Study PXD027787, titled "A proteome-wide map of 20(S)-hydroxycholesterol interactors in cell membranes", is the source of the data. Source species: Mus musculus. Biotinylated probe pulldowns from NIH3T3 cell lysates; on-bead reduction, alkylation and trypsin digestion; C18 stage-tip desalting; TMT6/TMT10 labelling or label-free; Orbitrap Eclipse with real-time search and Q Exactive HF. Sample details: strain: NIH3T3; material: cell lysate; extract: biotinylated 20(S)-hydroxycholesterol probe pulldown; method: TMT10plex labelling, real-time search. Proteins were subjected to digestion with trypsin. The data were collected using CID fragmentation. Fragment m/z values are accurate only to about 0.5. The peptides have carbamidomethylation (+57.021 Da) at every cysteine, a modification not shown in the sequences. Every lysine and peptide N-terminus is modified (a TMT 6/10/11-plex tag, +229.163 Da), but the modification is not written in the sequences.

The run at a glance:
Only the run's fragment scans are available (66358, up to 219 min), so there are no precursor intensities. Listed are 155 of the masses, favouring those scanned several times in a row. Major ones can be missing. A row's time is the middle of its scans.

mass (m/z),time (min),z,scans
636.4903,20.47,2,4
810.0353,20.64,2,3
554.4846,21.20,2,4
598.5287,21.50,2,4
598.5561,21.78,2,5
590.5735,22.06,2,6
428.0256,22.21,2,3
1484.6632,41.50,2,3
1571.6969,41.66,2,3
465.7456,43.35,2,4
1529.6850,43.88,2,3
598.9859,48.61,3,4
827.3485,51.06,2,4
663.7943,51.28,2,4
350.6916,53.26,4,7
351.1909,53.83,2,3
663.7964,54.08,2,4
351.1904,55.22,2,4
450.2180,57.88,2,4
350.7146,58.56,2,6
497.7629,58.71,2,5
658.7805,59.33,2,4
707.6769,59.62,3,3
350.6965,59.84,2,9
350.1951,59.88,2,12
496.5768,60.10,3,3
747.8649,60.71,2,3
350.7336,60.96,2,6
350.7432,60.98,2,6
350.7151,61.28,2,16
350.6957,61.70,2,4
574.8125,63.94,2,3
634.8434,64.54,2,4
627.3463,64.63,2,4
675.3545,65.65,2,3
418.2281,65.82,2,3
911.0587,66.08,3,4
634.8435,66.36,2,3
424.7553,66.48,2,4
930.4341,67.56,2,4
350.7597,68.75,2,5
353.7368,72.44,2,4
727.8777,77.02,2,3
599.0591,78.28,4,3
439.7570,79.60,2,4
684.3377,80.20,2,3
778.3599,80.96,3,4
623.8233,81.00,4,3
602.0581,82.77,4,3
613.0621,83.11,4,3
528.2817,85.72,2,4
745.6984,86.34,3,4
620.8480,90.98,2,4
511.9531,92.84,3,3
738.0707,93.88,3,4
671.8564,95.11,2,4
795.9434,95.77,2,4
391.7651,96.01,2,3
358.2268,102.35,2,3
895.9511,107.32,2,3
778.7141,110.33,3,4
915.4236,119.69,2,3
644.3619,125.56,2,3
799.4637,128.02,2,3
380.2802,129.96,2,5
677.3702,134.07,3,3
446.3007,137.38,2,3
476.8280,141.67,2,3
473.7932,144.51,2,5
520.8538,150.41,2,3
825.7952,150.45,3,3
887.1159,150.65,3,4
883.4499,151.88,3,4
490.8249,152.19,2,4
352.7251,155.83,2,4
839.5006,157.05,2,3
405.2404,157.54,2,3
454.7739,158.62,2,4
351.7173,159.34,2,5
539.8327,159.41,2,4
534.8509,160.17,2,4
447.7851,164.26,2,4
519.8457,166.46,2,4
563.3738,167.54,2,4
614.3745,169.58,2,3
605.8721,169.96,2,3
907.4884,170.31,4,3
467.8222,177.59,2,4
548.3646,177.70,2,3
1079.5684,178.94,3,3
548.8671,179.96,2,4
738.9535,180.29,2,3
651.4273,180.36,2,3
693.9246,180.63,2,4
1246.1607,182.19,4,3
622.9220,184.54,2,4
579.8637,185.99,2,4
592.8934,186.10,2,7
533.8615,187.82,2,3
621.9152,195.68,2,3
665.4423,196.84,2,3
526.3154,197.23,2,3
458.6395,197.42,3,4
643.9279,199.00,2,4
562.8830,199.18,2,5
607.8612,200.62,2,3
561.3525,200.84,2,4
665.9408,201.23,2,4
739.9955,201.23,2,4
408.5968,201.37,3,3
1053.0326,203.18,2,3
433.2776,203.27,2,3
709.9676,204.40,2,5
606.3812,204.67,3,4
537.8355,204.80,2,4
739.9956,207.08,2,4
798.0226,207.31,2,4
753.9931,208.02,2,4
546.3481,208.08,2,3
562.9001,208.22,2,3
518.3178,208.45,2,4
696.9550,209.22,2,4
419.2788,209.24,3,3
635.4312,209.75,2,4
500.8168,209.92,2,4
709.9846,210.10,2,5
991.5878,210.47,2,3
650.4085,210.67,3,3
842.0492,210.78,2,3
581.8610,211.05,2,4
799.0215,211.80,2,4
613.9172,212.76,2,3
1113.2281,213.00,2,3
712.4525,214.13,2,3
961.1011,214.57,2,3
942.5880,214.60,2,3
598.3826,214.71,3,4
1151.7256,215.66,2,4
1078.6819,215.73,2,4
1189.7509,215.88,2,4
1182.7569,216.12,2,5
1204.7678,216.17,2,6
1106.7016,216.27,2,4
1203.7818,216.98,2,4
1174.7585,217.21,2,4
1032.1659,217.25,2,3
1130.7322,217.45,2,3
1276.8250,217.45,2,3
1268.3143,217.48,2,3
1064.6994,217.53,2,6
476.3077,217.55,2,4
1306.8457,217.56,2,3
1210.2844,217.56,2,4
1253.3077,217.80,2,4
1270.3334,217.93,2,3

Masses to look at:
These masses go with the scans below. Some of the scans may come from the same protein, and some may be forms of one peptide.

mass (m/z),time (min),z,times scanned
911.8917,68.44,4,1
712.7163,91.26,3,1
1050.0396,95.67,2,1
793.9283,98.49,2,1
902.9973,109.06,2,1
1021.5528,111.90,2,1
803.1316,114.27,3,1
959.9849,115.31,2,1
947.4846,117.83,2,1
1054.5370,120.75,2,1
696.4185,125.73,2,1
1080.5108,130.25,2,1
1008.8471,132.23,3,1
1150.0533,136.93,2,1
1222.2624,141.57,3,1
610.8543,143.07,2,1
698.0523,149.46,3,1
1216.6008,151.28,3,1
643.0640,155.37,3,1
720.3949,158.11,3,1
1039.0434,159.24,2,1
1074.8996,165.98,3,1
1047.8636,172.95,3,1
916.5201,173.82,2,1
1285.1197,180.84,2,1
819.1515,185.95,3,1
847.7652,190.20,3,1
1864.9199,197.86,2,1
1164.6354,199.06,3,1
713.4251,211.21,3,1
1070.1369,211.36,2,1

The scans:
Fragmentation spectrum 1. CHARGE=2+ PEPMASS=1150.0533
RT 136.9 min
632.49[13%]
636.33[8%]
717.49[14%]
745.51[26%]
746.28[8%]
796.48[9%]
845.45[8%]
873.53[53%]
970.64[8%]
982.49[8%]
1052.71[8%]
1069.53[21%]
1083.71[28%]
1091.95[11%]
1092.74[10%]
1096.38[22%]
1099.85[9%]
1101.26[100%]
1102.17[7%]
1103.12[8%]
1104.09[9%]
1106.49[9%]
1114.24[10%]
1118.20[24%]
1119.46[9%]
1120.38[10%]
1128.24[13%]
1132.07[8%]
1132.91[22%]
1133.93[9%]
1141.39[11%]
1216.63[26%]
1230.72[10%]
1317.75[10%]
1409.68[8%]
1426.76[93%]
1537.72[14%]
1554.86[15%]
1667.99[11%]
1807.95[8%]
Fragment matches: y6 (636.33), y7 +C (796.48), y8 +W (982.49), y9 +S (1069.53), y10 +F (1216.63), y12 +PI (1426.76), y13 +Q (1554.86), y14 +I (1667.99), b4 (632.49), b5 +I (745.51), b6 +Q (873.53), b7 +P (970.64), b8 +I (1083.71), b9 +F (1230.72), b10 +S (1317.75), b14 (1807.95), y12-NH3 (1409.68), y13-NH3 (1537.72), a5 (717.49), a6 (845.45), precursor-H2O(2+) (1141.39)
Peptide call: SNSNIQPIFSWCGSTESR
Confidence: 99%
From: Protein O-glucosyltransferase 2 (Poglut2, Q9JHP7)

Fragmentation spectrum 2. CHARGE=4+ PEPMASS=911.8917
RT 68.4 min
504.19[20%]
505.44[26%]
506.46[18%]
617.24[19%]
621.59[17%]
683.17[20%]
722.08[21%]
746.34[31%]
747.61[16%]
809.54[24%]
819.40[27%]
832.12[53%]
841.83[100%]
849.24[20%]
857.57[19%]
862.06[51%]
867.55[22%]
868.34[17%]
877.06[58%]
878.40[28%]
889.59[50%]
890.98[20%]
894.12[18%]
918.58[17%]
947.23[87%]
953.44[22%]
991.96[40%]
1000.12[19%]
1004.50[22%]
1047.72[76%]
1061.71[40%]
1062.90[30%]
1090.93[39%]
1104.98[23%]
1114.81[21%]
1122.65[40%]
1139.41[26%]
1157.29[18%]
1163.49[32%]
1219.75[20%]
Fragment matches: y2 +EK (505.44), y5 +EED (878.40), y7 +ED (1122.65), y11(2+) (819.40), y12(2+) +D (877.06), y14(2+) +DD (991.96), b3 +EEE (617.24), b4 +E (746.34), b7 +AED (1061.71), b10(2+) +KED (832.12), b11(2+) +D (889.59), b12(2+) +D (947.23), b17(3+) (841.83), b22(3+) (1047.72), b23(3+) +E (1090.93), a6 (918.58), b7 isotope (1062.90)
Peptide call: EEEEAEDKEDDDDRDEDEDEEDEK
Confidence: 99%
From: Calreticulin (Calr, P14211)

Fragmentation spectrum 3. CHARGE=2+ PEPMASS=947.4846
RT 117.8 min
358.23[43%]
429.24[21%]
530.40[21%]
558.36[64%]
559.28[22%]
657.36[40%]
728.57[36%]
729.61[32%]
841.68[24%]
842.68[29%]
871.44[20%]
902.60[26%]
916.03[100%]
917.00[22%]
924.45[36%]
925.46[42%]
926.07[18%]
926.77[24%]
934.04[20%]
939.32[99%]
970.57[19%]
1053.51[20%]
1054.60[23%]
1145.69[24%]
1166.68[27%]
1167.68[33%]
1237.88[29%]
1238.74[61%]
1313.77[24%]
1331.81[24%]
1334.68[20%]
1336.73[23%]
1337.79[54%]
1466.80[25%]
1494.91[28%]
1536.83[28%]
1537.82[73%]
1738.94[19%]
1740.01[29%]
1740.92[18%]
Fragment matches: y7 (924.45), y8 +E (1053.51), y9 +I (1166.68), y10 +A (1237.88), y11 +V (1336.73), y13 +AE (1536.83), b1 +Q (358.23), b2 +A (429.24), b3 +E (558.36), b4 +V (657.36), b5 +A (728.57), b6 +I (841.68), b7 +E (970.57), b10-NH3 (1313.77), a3 (530.40), b3 isotope (559.28)
Peptide call: QAEVAIECSIYPER
Confidence: 99%
From: Phosphatidylinositol 4-kinase type 2-alpha (Pi4k2a, Q2TBE6)

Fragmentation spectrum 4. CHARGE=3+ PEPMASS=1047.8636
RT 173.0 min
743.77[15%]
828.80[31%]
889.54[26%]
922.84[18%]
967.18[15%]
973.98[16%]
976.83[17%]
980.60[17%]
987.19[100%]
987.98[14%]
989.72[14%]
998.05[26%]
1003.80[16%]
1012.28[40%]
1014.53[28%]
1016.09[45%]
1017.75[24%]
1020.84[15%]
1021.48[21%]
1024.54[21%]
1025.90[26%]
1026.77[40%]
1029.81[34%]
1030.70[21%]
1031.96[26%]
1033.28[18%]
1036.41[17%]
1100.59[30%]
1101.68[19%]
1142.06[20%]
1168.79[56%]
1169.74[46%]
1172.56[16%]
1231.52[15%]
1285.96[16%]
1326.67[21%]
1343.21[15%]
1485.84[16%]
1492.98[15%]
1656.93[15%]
Fragment matches: y9 (1100.59), y12 +CPQ (1485.84), y16(2+) (987.19), y23(2+) (1285.96), b10 (1168.79), b13 +PVQ (1492.98), b14(2+) +Y (828.80), b17(2+) +CPQ (1021.48), b17-H2O(2+) (1012.28), y9 isotope (1101.68), b10 isotope (1169.74)
Peptide call: LDIGLAAGDIPVQYCPQPTNGM(ox)VYFR with an M+1 precursor
Confidence: 55%
Alternative assignments: none of these 45%
From: Presequence protease, mitochondrial (Pitrm1, Q8K411), if the peptide is right

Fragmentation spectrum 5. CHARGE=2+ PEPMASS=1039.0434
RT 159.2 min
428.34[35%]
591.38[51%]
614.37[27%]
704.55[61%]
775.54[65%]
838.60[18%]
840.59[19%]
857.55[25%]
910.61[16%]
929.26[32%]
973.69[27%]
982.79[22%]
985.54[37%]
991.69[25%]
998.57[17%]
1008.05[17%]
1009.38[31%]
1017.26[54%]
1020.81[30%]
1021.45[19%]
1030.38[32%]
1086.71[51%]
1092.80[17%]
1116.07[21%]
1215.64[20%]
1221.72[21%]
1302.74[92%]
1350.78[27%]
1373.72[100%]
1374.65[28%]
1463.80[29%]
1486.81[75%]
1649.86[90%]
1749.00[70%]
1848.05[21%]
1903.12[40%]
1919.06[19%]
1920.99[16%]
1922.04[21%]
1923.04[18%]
Fragment matches: y7 (838.60), y8 +F (985.54), y9 +T (1086.71), y10 +E (1215.64), y11 +S (1302.74), y12 +A (1373.72), y13 +L (1486.81), y14 +Y (1649.86), y15 +V (1749.00), b2 +VV (428.34), b3 +Y (591.38), b4 +L (704.55), b5 +A (775.54), b7 +SE (991.69), b8 +T (1092.80), b15 (1903.12), b7-H2O (973.69), b9-H2O (1221.72), precursor-H2O(2+) (1030.38), y12 isotope (1374.65)
Peptide call: VVYLASETFNYSAIDR
Confidence: 99%
From: Phosphatidylinositol 4-kinase type 2-alpha (Pi4k2a, Q2TBE6)

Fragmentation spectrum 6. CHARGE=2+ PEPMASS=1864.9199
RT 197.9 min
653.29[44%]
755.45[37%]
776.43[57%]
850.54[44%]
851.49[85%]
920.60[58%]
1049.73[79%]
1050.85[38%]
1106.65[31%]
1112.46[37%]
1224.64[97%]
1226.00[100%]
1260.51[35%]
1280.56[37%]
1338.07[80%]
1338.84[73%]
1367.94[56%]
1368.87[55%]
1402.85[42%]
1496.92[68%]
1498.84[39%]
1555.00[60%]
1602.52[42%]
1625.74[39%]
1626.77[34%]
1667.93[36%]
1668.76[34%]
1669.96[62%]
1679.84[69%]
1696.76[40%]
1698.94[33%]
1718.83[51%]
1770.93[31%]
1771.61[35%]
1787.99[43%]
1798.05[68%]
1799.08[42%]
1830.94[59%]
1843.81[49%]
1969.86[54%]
Fragment matches: y6 (920.60), y7 +E (1049.73), y10 +FGN (1367.94), y11 +E (1496.92), y12 +E (1625.74), y13 +A (1696.76), b6 (850.54), b9 +NFL (1224.64), b10 +I (1338.07), b13 +TND (1667.93), y7 isotope (1050.85), y10 isotope (1368.87), y12 isotope (1626.77), b13 isotope (1668.76)
Peptide call: SGTIFDNFLITNDEAYAEEFGNETWGVTK with an M+2 precursor
Confidence: 85%
Alternative assignments: none of these 15%
From: Calreticulin (Calr, P14211)

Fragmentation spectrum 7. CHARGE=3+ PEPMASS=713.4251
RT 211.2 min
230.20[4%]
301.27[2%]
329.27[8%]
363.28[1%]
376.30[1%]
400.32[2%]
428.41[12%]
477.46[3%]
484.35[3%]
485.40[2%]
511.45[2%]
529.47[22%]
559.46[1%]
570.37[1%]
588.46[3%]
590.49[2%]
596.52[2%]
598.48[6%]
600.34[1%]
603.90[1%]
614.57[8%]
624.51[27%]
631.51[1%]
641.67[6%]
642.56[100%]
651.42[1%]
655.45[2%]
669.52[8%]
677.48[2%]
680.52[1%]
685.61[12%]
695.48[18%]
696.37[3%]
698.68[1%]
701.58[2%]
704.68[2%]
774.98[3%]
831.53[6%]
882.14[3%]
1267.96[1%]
Fragment matches: y2 +TK (477.46), b1 +A (301.27), b7(2+) (511.45), b13(2+) (774.98), b14(2+) +I (831.53), b15(2+) +T (882.14), y4-H2O (685.61)
Peptide call: AIFIFLSNAGGDLITK
Confidence: 90%
From: Torsin-1B (Tor1b, Q9ER41)

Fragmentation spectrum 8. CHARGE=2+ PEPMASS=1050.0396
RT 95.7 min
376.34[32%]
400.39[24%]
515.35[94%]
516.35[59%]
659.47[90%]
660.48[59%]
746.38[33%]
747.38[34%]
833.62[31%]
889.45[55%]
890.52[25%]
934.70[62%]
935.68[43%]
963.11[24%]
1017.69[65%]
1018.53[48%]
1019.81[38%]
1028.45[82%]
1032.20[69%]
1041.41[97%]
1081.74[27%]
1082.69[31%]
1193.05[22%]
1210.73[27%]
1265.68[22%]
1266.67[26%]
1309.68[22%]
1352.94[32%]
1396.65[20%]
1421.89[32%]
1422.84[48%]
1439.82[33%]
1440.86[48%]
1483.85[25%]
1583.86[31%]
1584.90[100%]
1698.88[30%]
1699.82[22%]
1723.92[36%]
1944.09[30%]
Fragment matches: y1 +K (376.34), y4 +PGE (659.47), y5 +S (746.38), y6 +S (833.62), y7 +T (934.70), y8 +F (1081.74), y13 (1583.86), y14 +D (1698.88), b2 +AV (400.39), b3 +D (515.35), b7 (889.45), b8 +Q (1017.69), b10 +FT (1265.68), b11 +S (1352.94), b12 +S (1439.82), b7 isotope (890.52), y7 isotope (935.68), b8 isotope (1018.53), y14 isotope (1699.82)
Peptide call: AVDTSGEQFTSSPGEK with an M+1 precursor
Confidence: 90%
Alternative assignments: AVDTSGEQ(deam)FTSSPGEK 5%
The extra dalton could be deamidation or an isotope peak.
From: Protein O-glucosyltransferase 2 (Poglut2, Q9JHP7)

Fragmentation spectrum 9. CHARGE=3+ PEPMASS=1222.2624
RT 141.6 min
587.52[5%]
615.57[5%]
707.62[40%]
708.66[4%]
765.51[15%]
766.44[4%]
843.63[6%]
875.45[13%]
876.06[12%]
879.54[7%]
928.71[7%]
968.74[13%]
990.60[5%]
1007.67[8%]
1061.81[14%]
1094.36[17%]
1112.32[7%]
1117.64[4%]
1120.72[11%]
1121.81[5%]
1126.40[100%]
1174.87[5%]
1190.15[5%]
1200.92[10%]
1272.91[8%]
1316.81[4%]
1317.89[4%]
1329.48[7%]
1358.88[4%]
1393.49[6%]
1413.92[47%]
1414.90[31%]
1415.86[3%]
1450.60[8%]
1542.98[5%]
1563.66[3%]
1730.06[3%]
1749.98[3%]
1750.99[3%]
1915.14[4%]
Fragment matches: y4 (765.51), y5 +N (879.54), y6 +Q (1007.67), y7 +I (1120.72), y9 +PV (1316.81), y10 +P (1413.92), y10(2+) (707.62), y11 +E (1542.98), y14 +GEW (1915.14), b1 +K (587.52), b4 +PED (928.71), b6(2+) +WD (615.57), b7 +E (1358.88), b10 +EM(ox)D (1749.98), b10(2+) (875.45), b12(2+) +GE (968.74), b13(2+) +W (1061.81), b14(2+) +E (1126.40), b15(2+) +P (1174.87), b17(2+) +PV (1272.91), b18(2+) +I (1329.48), b19(2+) +Q (1393.49), y6-NH3 (990.60), y4 isotope (766.44), y7 isotope (1121.81), y10 isotope (1414.90), b10 isotope (1750.99)
Peptide call: KPEDWDEEM(ox)DGEWEPPVIQNPEYK with an M+1 precursor
Confidence: 50%
Alternative assignments: none of these 50%
From: Calreticulin (Calr, P14211), if the peptide is right

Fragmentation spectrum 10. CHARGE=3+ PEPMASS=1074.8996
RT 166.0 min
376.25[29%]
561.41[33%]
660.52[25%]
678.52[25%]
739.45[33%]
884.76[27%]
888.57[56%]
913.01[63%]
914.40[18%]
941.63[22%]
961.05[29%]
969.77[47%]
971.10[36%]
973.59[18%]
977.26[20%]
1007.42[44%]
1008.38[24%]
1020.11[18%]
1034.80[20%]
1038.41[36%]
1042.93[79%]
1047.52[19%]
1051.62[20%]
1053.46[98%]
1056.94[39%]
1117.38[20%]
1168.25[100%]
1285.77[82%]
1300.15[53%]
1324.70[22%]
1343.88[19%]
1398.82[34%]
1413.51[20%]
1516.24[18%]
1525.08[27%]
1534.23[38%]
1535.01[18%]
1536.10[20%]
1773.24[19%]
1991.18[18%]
Fragment matches: y1 +K (376.25), y4 +DTF (739.45), y9 (1285.77), y10 +I (1398.82), y16(2+) (1168.25), b3 +SED (561.41), b4 +V (660.52), b6 +LD (888.57), b7 +Y (1051.62), b12(2+) (913.01), b13(2+) +I (969.77), b15(2+) +PA (1053.46), b19(2+) (1300.15), a10 (1324.70)
Peptide call: SEDVLDYGPFKDIPAYSQDTFK
Confidence: 90%
From: Dolichyl-diphosphooligosaccharide--protein glycosyltransferase subunit 1 (Rpn1, Q91YQ5)

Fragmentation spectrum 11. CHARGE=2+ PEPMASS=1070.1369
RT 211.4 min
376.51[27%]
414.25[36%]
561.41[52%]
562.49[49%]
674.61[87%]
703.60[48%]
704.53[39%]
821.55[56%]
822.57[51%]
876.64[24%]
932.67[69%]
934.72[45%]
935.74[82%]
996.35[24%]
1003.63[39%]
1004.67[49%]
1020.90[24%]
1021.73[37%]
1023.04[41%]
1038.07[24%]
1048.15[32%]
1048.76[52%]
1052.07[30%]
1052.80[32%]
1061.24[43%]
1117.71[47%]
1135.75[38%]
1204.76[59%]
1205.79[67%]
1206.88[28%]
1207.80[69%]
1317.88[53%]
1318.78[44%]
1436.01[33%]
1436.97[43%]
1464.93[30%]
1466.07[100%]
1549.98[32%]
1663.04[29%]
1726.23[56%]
Fragment matches: y1 +K (376.51), y4 +LIT (703.60), y7 +GGD (932.67), y8 +A (1003.63), y9 +N (1117.71), y10 +S (1204.76), y11 +L (1317.88), y12 +F (1464.93), b2 +AI (414.25), b3 +F (561.41), b4 +I (674.61), b5 +F (821.55), b6 +L (934.72), b7 +S (1021.73), b8 +N (1135.75), y11 isotope (1318.78)
Peptide call: AIFIFLSNAGGDLITK with an M+1 precursor
Confidence: 99%
From: Torsin-1B (Tor1b, Q9ER41)

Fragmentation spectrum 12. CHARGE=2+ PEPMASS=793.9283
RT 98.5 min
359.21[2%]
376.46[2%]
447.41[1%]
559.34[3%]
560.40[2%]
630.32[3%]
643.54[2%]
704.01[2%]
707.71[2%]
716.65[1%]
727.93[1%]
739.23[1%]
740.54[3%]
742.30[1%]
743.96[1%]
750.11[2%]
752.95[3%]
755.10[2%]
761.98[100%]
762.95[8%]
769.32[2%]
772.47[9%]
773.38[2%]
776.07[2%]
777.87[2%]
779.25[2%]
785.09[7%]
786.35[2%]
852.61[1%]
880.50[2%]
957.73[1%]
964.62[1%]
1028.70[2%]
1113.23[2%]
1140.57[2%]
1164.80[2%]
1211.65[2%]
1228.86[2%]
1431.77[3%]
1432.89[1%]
Fragment matches: y1 +K (376.46), b3 +EAE (559.34), b4 +A (630.32), b6 +SY (880.50), precursor-H2O(2+) (785.09)
Peptide call: EAEASYM(ox)LAK
Confidence: 90%
From: Protein O-mannosyl-transferase TMTC3 (Tmtc3, Q8BRH0)

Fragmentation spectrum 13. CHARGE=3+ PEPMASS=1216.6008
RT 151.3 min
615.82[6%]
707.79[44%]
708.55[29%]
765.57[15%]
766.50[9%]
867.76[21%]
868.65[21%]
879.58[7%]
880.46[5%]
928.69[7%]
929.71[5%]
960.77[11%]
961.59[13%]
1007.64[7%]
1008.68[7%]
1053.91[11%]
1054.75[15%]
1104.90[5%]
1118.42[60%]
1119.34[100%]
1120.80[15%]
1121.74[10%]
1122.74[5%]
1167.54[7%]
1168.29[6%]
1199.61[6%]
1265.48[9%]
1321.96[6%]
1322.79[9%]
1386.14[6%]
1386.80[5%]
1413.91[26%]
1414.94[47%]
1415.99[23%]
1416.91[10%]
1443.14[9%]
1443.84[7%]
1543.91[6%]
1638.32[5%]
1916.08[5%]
Fragment matches: y4 (765.57), y5 +N (879.58), y6 +Q (1007.64), y7 +I (1120.80), y10 +PPV (1413.91), y10(2+) (707.79), b4 (928.69), b10(2+) (867.76), b12(2+) +GE (960.77), b13(2+) +W (1053.91), b14(2+) +E (1118.42), y4 isotope (766.50), y7 isotope (1121.74)
Peptide call: KPEDWDEEMDGEWEPPVIQNPEYK
Confidence: 90%
From: Calreticulin (Calr, P14211)

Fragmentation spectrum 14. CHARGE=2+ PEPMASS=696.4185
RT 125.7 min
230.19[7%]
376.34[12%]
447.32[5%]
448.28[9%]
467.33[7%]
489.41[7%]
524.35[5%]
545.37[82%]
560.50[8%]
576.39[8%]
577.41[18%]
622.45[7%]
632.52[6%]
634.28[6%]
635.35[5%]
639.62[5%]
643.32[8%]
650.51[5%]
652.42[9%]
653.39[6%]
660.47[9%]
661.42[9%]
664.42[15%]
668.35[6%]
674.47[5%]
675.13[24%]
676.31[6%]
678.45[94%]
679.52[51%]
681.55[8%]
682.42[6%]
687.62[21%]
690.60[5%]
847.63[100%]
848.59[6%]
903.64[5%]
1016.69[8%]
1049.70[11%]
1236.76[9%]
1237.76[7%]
Fragment matches: y1 +K (376.34), y2 +I (489.41), y5 +PNF (847.63), y7 +SD (1049.70), b3 +ISD (545.37), b6 +PNF (903.64), b7 +I (1016.69), precursor-H2O(2+) (687.62), y5 isotope (848.59)
Peptide call: ISDPNFIK
Confidence: 95%
From: Phosphatidylinositol 4-kinase type 2-alpha (Pi4k2a, Q2TBE6)

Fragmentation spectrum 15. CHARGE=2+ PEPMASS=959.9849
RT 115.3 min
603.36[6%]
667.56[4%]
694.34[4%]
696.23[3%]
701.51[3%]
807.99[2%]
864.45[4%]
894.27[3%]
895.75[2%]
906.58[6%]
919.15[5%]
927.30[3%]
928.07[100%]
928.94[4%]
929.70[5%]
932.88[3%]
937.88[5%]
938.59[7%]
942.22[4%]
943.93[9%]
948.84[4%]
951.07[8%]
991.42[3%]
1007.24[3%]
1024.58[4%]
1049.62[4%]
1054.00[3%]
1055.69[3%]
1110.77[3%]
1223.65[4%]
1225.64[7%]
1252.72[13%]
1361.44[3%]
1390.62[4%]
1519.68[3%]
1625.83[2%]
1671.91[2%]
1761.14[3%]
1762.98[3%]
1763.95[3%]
Fragment matches: y4 (667.56), y7 +CID (1055.69), y10 +TAY (1390.62), y11 +E (1519.68), b5 (701.51), b6 +Y (864.45), b7 +C (1024.58), b9 +ID (1252.72), precursor-H2O(2+) (951.07)
Peptide call: GLETAYCIDSM(ox)GK
Confidence: 90%
From: N-acetylgalactosaminyltransferase 7 (Galnt7, Q80VA0)

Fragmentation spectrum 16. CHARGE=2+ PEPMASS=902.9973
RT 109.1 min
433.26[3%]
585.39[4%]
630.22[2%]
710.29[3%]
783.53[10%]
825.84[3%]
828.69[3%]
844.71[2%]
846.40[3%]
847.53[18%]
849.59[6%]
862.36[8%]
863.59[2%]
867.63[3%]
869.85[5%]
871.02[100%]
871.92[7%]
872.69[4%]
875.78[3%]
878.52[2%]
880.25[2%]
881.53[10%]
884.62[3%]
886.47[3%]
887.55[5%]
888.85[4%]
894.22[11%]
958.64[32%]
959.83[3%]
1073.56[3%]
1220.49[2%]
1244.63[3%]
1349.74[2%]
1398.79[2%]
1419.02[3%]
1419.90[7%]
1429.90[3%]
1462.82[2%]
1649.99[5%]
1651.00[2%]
Fragment matches: y2 +GK (433.26), y7 (958.64), y8 +D (1073.56), y9 +M(ox) (1220.49), y10 +E (1349.74), y11 +L (1462.82), b3 +ILE (585.39), b5 +M(ox)D (847.53), b9 (1244.63), b11 +QG (1429.90), precursor-H2O(2+) (894.22), y7 isotope (959.83)
Peptide call: ILEM(ox)DPSNVQGK
Confidence: 99%
From: Protein O-mannosyl-transferase TMTC3 (Tmtc3, Q8BRH0)

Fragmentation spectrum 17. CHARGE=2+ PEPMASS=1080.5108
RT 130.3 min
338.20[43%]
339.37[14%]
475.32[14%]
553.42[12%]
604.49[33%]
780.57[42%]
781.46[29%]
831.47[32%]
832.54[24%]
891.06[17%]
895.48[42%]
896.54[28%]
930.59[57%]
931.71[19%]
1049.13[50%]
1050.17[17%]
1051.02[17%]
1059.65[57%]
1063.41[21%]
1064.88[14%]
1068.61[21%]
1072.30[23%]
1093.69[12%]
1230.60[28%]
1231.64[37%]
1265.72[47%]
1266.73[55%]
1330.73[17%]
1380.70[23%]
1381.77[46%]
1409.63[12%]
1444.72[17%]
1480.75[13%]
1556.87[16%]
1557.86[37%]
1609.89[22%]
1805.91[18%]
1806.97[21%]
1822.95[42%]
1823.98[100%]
Fragment matches: y2 +YR (338.20), y6 (780.57), y7 +D (895.48), y10 +YGD (1230.60), y13 +LNV (1556.87), b2 +NM (475.32), b3 +E (604.49), b5 +LN (831.47), b6 +V (930.59), b7 +Y (1093.69), b9 +GD (1265.72), b10 +D (1380.70), b14 (1822.95), b14-NH3 (1805.91), y7 isotope (896.54), b6 isotope (931.71), b14-NH3 isotope (1806.97)
Peptide call: NMELNVYGDDVEVDYR
Confidence: 99%
From: GPI-anchor transamidase (Pigk, Q9CXY9)

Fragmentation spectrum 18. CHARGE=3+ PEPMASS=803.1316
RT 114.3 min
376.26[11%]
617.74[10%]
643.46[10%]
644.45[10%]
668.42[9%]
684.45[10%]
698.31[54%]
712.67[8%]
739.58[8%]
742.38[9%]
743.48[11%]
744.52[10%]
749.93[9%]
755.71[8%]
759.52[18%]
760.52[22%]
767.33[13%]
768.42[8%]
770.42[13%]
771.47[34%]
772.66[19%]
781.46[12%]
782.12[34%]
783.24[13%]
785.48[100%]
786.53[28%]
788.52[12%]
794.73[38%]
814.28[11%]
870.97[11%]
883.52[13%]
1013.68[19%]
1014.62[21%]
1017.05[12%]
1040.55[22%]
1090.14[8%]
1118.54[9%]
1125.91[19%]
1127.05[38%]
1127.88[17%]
Fragment matches: y1 +K (376.26), y3 +YE (668.42), y4 +I (781.46), y7(2+) +KQQ (698.31), y8(2+) +D (755.71), y14(2+) (1040.55), b4 (643.46), b8 (1013.68), b10(2+) +KQ (749.93), b11(2+) +Q (814.28), b12(2+) +I (870.97), b14(2+) +YE (1017.05), y9-H2O(2+) (782.12)
Peptide call: VNSLSPADKQQIYEK
Confidence: 99%
From: Presequence protease, mitochondrial (Pitrm1, Q8K411)

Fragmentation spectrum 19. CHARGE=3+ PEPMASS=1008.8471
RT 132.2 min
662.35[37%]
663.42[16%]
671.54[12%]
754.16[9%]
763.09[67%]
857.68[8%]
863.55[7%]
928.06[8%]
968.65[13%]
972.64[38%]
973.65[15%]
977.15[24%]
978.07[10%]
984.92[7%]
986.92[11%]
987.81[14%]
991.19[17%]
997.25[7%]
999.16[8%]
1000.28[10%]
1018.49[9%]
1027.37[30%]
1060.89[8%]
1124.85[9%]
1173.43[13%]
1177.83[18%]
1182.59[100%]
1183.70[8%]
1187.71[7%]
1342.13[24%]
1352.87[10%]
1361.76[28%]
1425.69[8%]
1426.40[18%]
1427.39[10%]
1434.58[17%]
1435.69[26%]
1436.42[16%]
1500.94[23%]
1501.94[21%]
Fragment matches: y6 (662.35), y12(2+) (763.09), y17(2+) (1027.37), y19(2+) +WD (1177.83), y22(2+) +SLQ (1342.13), b4 (671.54), b5 +W (857.68), b6 +D (972.64), b8 +SQ (1187.71), b11 +VVD (1500.94), b16(2+) (1124.85), b17(2+) +D (1182.59), b22(2+) (1425.69), y12-H2O(2+) (754.16), b17-H2O(2+) (1173.43), y6 isotope (663.42), b6 isotope (973.65), b11 isotope (1501.94)
Peptide call: ISLQWDSQVVDSSSKEDGTAEER
Confidence: 90%
From: GPI-anchor transamidase (Pigk, Q9CXY9)

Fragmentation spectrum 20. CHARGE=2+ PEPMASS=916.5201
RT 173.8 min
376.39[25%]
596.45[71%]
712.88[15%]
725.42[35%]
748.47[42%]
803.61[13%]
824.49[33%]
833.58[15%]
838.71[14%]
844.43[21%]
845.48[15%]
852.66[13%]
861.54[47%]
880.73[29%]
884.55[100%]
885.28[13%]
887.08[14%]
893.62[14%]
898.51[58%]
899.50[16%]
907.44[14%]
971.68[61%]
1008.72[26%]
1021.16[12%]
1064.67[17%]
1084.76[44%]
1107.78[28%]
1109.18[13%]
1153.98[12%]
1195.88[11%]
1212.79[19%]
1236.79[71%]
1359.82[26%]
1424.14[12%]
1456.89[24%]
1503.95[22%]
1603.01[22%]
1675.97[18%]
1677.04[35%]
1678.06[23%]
Fragment matches: y1 +K (376.39), y3 +GY (596.45), y4 +E (725.42), y5 +V (824.49), y6 +F (971.68), y7 +L (1084.76), y8 +Q (1212.79), y9 +F (1359.82), y11 +GS (1503.95), b5 (748.47), b6 +L (861.54), b7 +F (1008.72), b8 +V (1107.78), b9 +E (1236.79), b11 +GY (1456.89), a6 (833.58), precursor-H2O(2+) (907.44)
Peptide call: VGSFQLFVEGYK
Confidence: 99%
From: Phosphatidylinositol 4-kinase type 2-alpha (Pi4k2a, Q2TBE6)

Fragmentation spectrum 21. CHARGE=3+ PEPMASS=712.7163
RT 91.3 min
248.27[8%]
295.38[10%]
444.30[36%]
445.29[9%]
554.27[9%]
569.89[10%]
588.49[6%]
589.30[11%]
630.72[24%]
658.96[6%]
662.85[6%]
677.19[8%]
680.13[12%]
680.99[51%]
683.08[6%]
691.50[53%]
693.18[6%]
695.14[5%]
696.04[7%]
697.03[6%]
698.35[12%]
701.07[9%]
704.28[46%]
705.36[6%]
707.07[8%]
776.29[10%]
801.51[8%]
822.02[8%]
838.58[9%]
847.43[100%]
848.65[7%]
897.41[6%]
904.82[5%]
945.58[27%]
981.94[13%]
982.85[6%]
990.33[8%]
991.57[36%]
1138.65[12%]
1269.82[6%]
Fragment matches: y3 +KGR (589.30), y3(2+) (295.38), y4 +D (704.28), y5 +P (801.51), y14(2+) (847.43), y15(2+) +D (904.82), b2 +VD (444.30), b15(2+) (981.94), b7-H2O (897.41), b2 isotope (445.29)
Peptide call: VDPGETSVGTYPDKGR
Confidence: 90%
From: Ankyrin repeat and LEM domain-containing protein 2 (Ankle2, Q6P1H6)

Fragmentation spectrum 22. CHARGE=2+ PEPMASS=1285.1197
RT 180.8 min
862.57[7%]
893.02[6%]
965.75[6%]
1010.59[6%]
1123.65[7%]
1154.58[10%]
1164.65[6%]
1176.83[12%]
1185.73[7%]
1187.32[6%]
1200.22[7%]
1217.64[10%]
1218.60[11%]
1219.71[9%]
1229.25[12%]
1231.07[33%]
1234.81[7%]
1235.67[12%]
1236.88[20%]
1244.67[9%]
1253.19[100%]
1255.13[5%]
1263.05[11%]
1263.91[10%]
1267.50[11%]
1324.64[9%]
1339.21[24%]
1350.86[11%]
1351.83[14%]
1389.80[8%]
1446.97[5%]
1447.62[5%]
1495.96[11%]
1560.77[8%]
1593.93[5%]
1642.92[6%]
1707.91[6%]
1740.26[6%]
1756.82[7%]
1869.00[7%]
Fragment matches: y10 (1218.60), b5 (862.57), b8 +FII (1235.67), b9 +D (1350.86), b8-H2O (1217.64), b11-H2O (1593.93), y10 isotope (1219.71)
Peptide call: YNELLFIIDTCQGASM(ox)YER with an M+1 precursor
Confidence: 65%
Alternative assignments: YN(deam)ELLFIIDTCQGASM(ox)YER 5%; none of these 30%
The extra dalton could be deamidation or an isotope peak.
From: GPI-anchor transamidase (Pigk, Q9CXY9), if the peptide is right

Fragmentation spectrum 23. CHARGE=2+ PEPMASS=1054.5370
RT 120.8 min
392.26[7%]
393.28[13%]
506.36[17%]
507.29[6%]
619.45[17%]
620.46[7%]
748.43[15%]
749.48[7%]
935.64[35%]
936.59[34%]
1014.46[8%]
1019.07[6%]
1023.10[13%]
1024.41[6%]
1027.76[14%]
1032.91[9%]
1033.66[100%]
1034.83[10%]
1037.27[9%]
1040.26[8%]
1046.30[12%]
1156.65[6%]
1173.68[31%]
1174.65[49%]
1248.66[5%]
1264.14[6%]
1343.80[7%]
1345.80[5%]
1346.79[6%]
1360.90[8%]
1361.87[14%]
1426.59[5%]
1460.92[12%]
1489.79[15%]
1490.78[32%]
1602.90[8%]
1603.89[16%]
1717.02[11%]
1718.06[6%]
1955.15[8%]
Fragment matches: y3 +GCR (392.26), y6 +VQE (748.43), y10 (1173.68), y12 +GD (1345.80), y14 +GS (1489.79), y15 +I (1602.90), b1 +Y (393.28), b2 +L (506.36), b3 +I (619.45), b7 (935.64), b11 (1360.90), b14 +VQE (1717.02), y10-NH3 (1156.65), b11-NH3 (1343.80), b2 isotope (507.29), b3 isotope (620.46), y6 isotope (749.48), b14 isotope (1718.06)
Peptide call: YLIGSGDNPTIVQEGCR
Confidence: 90%
From: Ankyrin repeat and LEM domain-containing protein 2 (Ankle2, Q6P1H6)

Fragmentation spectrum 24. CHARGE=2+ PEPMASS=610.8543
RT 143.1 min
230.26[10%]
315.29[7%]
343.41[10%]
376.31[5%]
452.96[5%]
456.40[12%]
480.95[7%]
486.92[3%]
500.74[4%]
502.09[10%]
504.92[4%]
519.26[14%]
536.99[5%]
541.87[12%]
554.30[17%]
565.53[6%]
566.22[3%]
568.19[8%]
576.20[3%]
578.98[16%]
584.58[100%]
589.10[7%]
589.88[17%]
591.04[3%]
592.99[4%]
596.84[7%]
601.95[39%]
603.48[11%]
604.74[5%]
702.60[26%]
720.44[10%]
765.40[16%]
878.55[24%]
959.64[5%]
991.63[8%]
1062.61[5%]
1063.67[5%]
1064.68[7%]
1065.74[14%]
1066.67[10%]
Fragment matches: y4 (519.26), y6 +FV (765.40), y7 +L (878.55), b1 +L (343.41), b2 +L (456.40), b3 +F (603.48), b4 +V (702.60), b6 +PC (959.64), a1 (315.29), precursor-H2O(2+) (601.95)
Peptide call: LLFVPCSR
Confidence: 99%
From: N-acetylgalactosaminyltransferase 7 (Galnt7, Q80VA0)

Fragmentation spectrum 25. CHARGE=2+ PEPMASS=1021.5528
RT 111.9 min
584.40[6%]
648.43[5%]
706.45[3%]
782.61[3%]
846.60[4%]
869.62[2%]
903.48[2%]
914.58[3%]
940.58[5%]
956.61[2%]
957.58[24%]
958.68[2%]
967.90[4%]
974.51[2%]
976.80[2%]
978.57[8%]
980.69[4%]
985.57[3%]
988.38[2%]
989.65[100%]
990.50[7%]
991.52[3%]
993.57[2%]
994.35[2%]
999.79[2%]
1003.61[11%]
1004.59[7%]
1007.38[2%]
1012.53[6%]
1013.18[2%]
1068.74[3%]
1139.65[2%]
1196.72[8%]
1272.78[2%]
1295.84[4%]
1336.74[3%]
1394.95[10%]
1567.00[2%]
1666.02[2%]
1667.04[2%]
Fragment matches: y5 (706.45), y6 +Y (869.62), y7 +A (940.58), y8 +Q (1068.74), y9 +A (1139.65), y10 +G (1196.72), y11 +V (1295.84), y12 +V (1394.95), y14 +GD (1567.00), y15 +V (1666.02), b4 (648.43), b6 +VV (846.60), b11 (1336.74), b8-H2O (956.61), b8-NH3 (957.58), b8-NH3 isotope (958.68)
Peptide call: M(ox)VGDVVGAQAYASTAK
Confidence: 99%
From: Interferon-induced transmembrane protein 2 (Ifitm2, Q99J93)

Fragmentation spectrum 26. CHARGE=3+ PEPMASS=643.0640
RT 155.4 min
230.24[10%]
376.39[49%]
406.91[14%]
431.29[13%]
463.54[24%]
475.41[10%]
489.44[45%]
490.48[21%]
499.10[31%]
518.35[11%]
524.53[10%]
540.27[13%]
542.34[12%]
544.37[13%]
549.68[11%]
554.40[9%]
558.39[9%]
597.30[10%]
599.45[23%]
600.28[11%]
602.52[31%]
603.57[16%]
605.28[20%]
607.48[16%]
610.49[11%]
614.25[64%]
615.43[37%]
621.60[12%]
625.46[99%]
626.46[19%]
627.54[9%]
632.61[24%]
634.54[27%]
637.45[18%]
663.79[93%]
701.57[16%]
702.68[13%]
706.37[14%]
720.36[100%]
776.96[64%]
Fragment matches: y1 +K (376.39), y2 +L (489.44), y3 +I (602.52), y4 +V (701.57), y8(2+) (558.39), b5(2+) (406.91), b6(2+) +L (463.54), b7(2+) +A (499.10), b9(2+) +TE (614.25), b10(2+) +V (663.79), b11(2+) +I (720.36), b8(2+) or y8-H2O(2+) (549.68), precursor-H2O(3+) (637.45), y3 isotope (603.57)
Peptide call: LFGQHLATEVILK
Confidence: 99%
From: Torsin-1B (Tor1b, Q9ER41)

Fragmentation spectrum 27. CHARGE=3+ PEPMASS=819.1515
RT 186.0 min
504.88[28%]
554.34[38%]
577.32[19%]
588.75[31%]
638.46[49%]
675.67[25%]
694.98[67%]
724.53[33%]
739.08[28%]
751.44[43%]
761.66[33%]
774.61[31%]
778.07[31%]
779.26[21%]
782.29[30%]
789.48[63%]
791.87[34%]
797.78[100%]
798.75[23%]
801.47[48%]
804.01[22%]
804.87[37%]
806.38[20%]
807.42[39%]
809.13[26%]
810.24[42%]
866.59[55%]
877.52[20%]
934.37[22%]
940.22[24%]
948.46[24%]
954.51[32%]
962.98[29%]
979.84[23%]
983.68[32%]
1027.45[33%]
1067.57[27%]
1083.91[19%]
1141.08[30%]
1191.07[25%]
Fragment matches: y3 +SNK (577.32), y4 +F (724.53), y6 +DD (954.51), y7 +I (1067.57), y11(2+) (761.66), b7(2+) (638.46), b8(2+) +L (694.98), b9(2+) +I (751.44), b10(2+) +D (809.13), b11(2+) +D (866.59), b12(2+) +F (940.22), b13(2+) +S (983.68)
Peptide call: KYLAEIVLIDDFSNK
Confidence: 99%
From: N-acetylgalactosaminyltransferase 7 (Galnt7, Q80VA0)

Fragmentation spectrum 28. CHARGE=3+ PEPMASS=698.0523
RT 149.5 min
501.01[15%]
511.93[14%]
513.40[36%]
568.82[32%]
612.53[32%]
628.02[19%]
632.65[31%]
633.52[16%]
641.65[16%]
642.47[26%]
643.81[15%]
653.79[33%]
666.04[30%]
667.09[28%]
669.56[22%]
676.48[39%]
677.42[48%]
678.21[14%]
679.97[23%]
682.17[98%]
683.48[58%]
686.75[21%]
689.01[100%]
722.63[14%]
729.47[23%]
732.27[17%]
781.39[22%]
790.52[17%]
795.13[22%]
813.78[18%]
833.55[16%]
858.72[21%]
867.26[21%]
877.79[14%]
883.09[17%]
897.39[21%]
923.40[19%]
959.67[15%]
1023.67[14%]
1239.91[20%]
Fragment matches: y4 (513.40), y5 +E (642.47), y6 +S (729.47), y11(2+) (628.02), b7 (1023.67), b8(2+) +L (568.82), b9(2+) +Q (632.65), b10(2+) +V (682.17), b12(2+) +SE (790.52), b15(2+) +PQI (959.67)
Peptide call: LFQGYANLQVSEPQIR
Confidence: 90%
From: Protein O-glucosyltransferase 2 (Poglut2, Q9JHP7)

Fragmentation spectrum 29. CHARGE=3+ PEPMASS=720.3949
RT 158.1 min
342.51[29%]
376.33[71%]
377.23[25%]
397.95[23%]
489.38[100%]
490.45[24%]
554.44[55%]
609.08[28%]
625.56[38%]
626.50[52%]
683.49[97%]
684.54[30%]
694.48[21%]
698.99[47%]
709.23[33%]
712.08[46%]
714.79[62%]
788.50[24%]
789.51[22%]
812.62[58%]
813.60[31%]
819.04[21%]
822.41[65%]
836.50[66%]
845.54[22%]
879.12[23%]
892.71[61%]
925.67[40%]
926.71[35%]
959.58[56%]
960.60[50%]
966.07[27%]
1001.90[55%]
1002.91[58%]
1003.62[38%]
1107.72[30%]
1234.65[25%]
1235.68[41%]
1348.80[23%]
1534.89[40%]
Fragment matches: y1 +K (376.33), y2 +L (489.38), y3 +H (626.50), y4 +G (683.49), y4(2+) (342.51), y5 +E (812.62), y6 +L (925.67), y11 (1534.89), b3 +FFT (625.56), b4 +Y (788.50), b5 +G (845.54), b6 +N (959.58), b8 +FQ (1234.65), b13(2+) (892.71), b8-H2O(2+) (609.08), precursor-H2O(3+) (714.79), y2 isotope (490.45), y4 isotope (684.54), y5 isotope (813.60)
Peptide call: FFTYGNFQLEGHLK
Confidence: 99%
From: Presequence protease, mitochondrial (Pitrm1, Q8K411)

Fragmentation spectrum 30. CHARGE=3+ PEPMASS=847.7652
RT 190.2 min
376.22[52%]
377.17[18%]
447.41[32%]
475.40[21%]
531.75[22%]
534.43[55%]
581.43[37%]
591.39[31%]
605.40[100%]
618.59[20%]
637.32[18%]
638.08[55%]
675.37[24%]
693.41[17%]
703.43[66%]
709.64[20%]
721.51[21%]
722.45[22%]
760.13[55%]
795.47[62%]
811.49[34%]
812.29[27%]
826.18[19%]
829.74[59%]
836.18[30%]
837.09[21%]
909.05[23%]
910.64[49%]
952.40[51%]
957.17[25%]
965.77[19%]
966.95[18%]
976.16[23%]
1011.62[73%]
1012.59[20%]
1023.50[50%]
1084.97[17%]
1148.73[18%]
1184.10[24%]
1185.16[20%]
Fragment matches: y5 (591.39), y6 +M (722.45), y8 +DD (952.40), y9 +A (1023.50), y16(2+) (909.05), b7(2+) (475.40), b9(2+) +IV (581.43), b10(2+) +L (638.08), b11(2+) +M (703.43), b12(2+) +L (760.13), b13(2+) +A (795.47), b15(2+) +DD (910.64), b16(2+) +M (976.16), b17(2+) +A (1011.62), b19(2+) +CN (1148.73), b20(2+) +A (1184.10)
Peptide call: LGIPDSHIVLMLADDMACNAR
Confidence: 99%
From: GPI-anchor transamidase (Pigk, Q9CXY9)

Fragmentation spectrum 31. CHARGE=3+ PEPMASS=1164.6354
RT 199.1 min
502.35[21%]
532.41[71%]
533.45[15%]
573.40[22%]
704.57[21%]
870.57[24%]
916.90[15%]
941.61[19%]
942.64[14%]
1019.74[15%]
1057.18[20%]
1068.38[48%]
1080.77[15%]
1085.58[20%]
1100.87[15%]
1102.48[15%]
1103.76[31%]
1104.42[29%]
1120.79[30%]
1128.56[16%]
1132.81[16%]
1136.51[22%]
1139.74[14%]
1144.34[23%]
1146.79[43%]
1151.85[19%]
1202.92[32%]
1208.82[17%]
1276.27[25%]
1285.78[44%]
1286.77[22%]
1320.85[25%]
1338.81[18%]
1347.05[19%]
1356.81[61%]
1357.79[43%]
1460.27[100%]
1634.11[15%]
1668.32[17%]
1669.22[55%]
Fragment matches: y2 +KR (532.41), y4 +GD (704.57), y9 (1320.85), y12 +SLL (1634.11), y15(2+) +LQY (1019.74), y16(2+) +P (1068.38), y17(2+) +A (1103.76), y23(2+) (1347.05), y25(2+) +PE (1460.27), b4 (502.35), b5 +A (573.40), b8 +PEA (870.57), b9 +A (941.61), b11 +GS (1085.58), b13 +AE (1285.78), b14 +A (1356.81), y2 isotope (533.45), b9 isotope (942.64), b13 isotope (1286.77), b14 isotope (1357.79)
Peptide call: AGGSAPEAAGSAEAPLQYSLLLQYLVGDKR with an M+1 precursor
Confidence: 75%
Alternative assignments: AGGSAPEAAGSAEAPLQ(deam)YSLLLQYLVGDKR 10%; none of these 15%
The extra dalton could be deamidation or an isotope peak.
From: Mitochondrial import inner membrane translocase subunit Tim22 (Timm22, Q9CQ85)

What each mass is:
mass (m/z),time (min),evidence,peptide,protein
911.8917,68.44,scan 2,EEEEAEDKEDDDDRDEDEDEEDEK,Calr
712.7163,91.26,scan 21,VDPGETSVGTYPDKGR,Ankle2
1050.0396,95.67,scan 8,AVDTSGEQFTSSPGEK with an M+1 precursor,Poglut2
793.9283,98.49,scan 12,EAEASYM(ox)LAK,Tmtc3
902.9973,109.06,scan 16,ILEM(ox)DPSNVQGK,Tmtc3
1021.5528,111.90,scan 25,M(ox)VGDVVGAQAYASTAK,Ifitm2
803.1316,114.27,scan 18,VNSLSPADKQQIYEK,Pitrm1
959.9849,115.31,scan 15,GLETAYCIDSM(ox)GK,Galnt7
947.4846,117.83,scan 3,QAEVAIECSIYPER,Pi4k2a
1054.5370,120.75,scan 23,YLIGSGDNPTIVQEGCR,Ankle2
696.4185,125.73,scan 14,ISDPNFIK,Pi4k2a
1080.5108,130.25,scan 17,NMELNVYGDDVEVDYR,Pigk
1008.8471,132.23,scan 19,ISLQWDSQVVDSSSKEDGTAEER,Pigk
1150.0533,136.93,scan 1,SNSNIQPIFSWCGSTESR,Poglut2
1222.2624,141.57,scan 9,KPEDWDEEM(ox)DGEWEPPVIQNPEYK with an M+1 precursor (uncertain),"Calr, if the peptide is right"
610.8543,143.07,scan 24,LLFVPCSR,Galnt7
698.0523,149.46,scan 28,LFQGYANLQVSEPQIR,Poglut2
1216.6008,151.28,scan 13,KPEDWDEEMDGEWEPPVIQNPEYK,Calr
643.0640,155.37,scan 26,LFGQHLATEVILK,Tor1b
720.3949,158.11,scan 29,FFTYGNFQLEGHLK,Pitrm1
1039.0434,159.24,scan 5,VVYLASETFNYSAIDR,Pi4k2a
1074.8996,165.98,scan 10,SEDVLDYGPFKDIPAYSQDTFK,Rpn1
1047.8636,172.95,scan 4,LDIGLAAGDIPVQYCPQPTNGM(ox)VYFR with an M+1 precursor (uncertain),"Pitrm1, if the peptide is right"
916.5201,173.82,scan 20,VGSFQLFVEGYK,Pi4k2a
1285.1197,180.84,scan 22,YNELLFIIDTCQGASM(ox)YER with an M+1 precursor (uncertain),"Pigk, if the peptide is right"
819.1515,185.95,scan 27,KYLAEIVLIDDFSNK,Galnt7
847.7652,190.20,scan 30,LGIPDSHIVLMLADDMACNAR,Pigk
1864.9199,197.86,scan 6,SGTIFDNFLITNDEAYAEEFGNETWGVTK with an M+2 precursor,Calr
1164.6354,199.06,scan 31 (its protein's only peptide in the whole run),AGGSAPEAAGSAEAPLQYSLLLQYLVGDKR with an M+1 precursor (uncertain),Timm22 (rests on one peptide)
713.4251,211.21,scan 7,AIFIFLSNAGGDLITK,Tor1b
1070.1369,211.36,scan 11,AIFIFLSNAGGDLITK with an M+1 precursor,Tor1b

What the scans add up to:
- Scans 1, 8 and 28: 3 peptides of Protein O-glucosyltransferase 2 (Poglut2, Q9JHP7). These scans cover residues 54-69, 246-263 and 459-474 of its 502 residues.
- Scans 2, 6 and 13: 3 peptides of Calreticulin (Calr, P14211). These scans cover residues 249-272, 323-351 and 378-401 of its 416 residues. Scan 9 may belong here too.
- Scans 3, 5, 14 and 20: 4 peptides of Phosphatidylinositol 4-kinase type 2-alpha (Pi4k2a, Q2TBE6). These scans cover residues 116-129, 213-228, 257-268 and 388-395 of its 479 residues.
- Scans 7, 11 and 26: 2 peptides of Torsin-1B (Tor1b, Q9ER41). These scans cover residues 76-88 and 208-223 of its 336 residues.
- Scans 12 and 16: 2 peptides of Protein O-mannosyl-transferase TMTC3 (Tmtc3, Q8BRH0). These scans cover residues 503-512 and 768-779 of its 920 residues.
- Scans 15, 24 and 27: 3 peptides of N-acetylgalactosaminyltransferase 7 (Galnt7, Q80VA0). These scans cover residues 237-251, 430-437 and 539-551 of its 657 residues.
- Scans 17, 19 and 30: 3 peptides of GPI-anchor transamidase (Pigk, Q9CXY9). These scans cover residues 75-95, 107-122 and 317-339 of its 395 residues. Scan 22 may belong here too.
- Scans 18 and 29: 2 peptides of Presequence protease, mitochondrial (Pitrm1, Q8K411). These scans cover residues 265-278 and 526-540 of its 1036 residues. Scan 4 may belong here too.
- Scans 21 and 23: 2 peptides of Ankyrin repeat and LEM domain-containing protein 2 (Ankle2, Q6P1H6). These scans cover residues 343-359 and 696-711 of its 964 residues.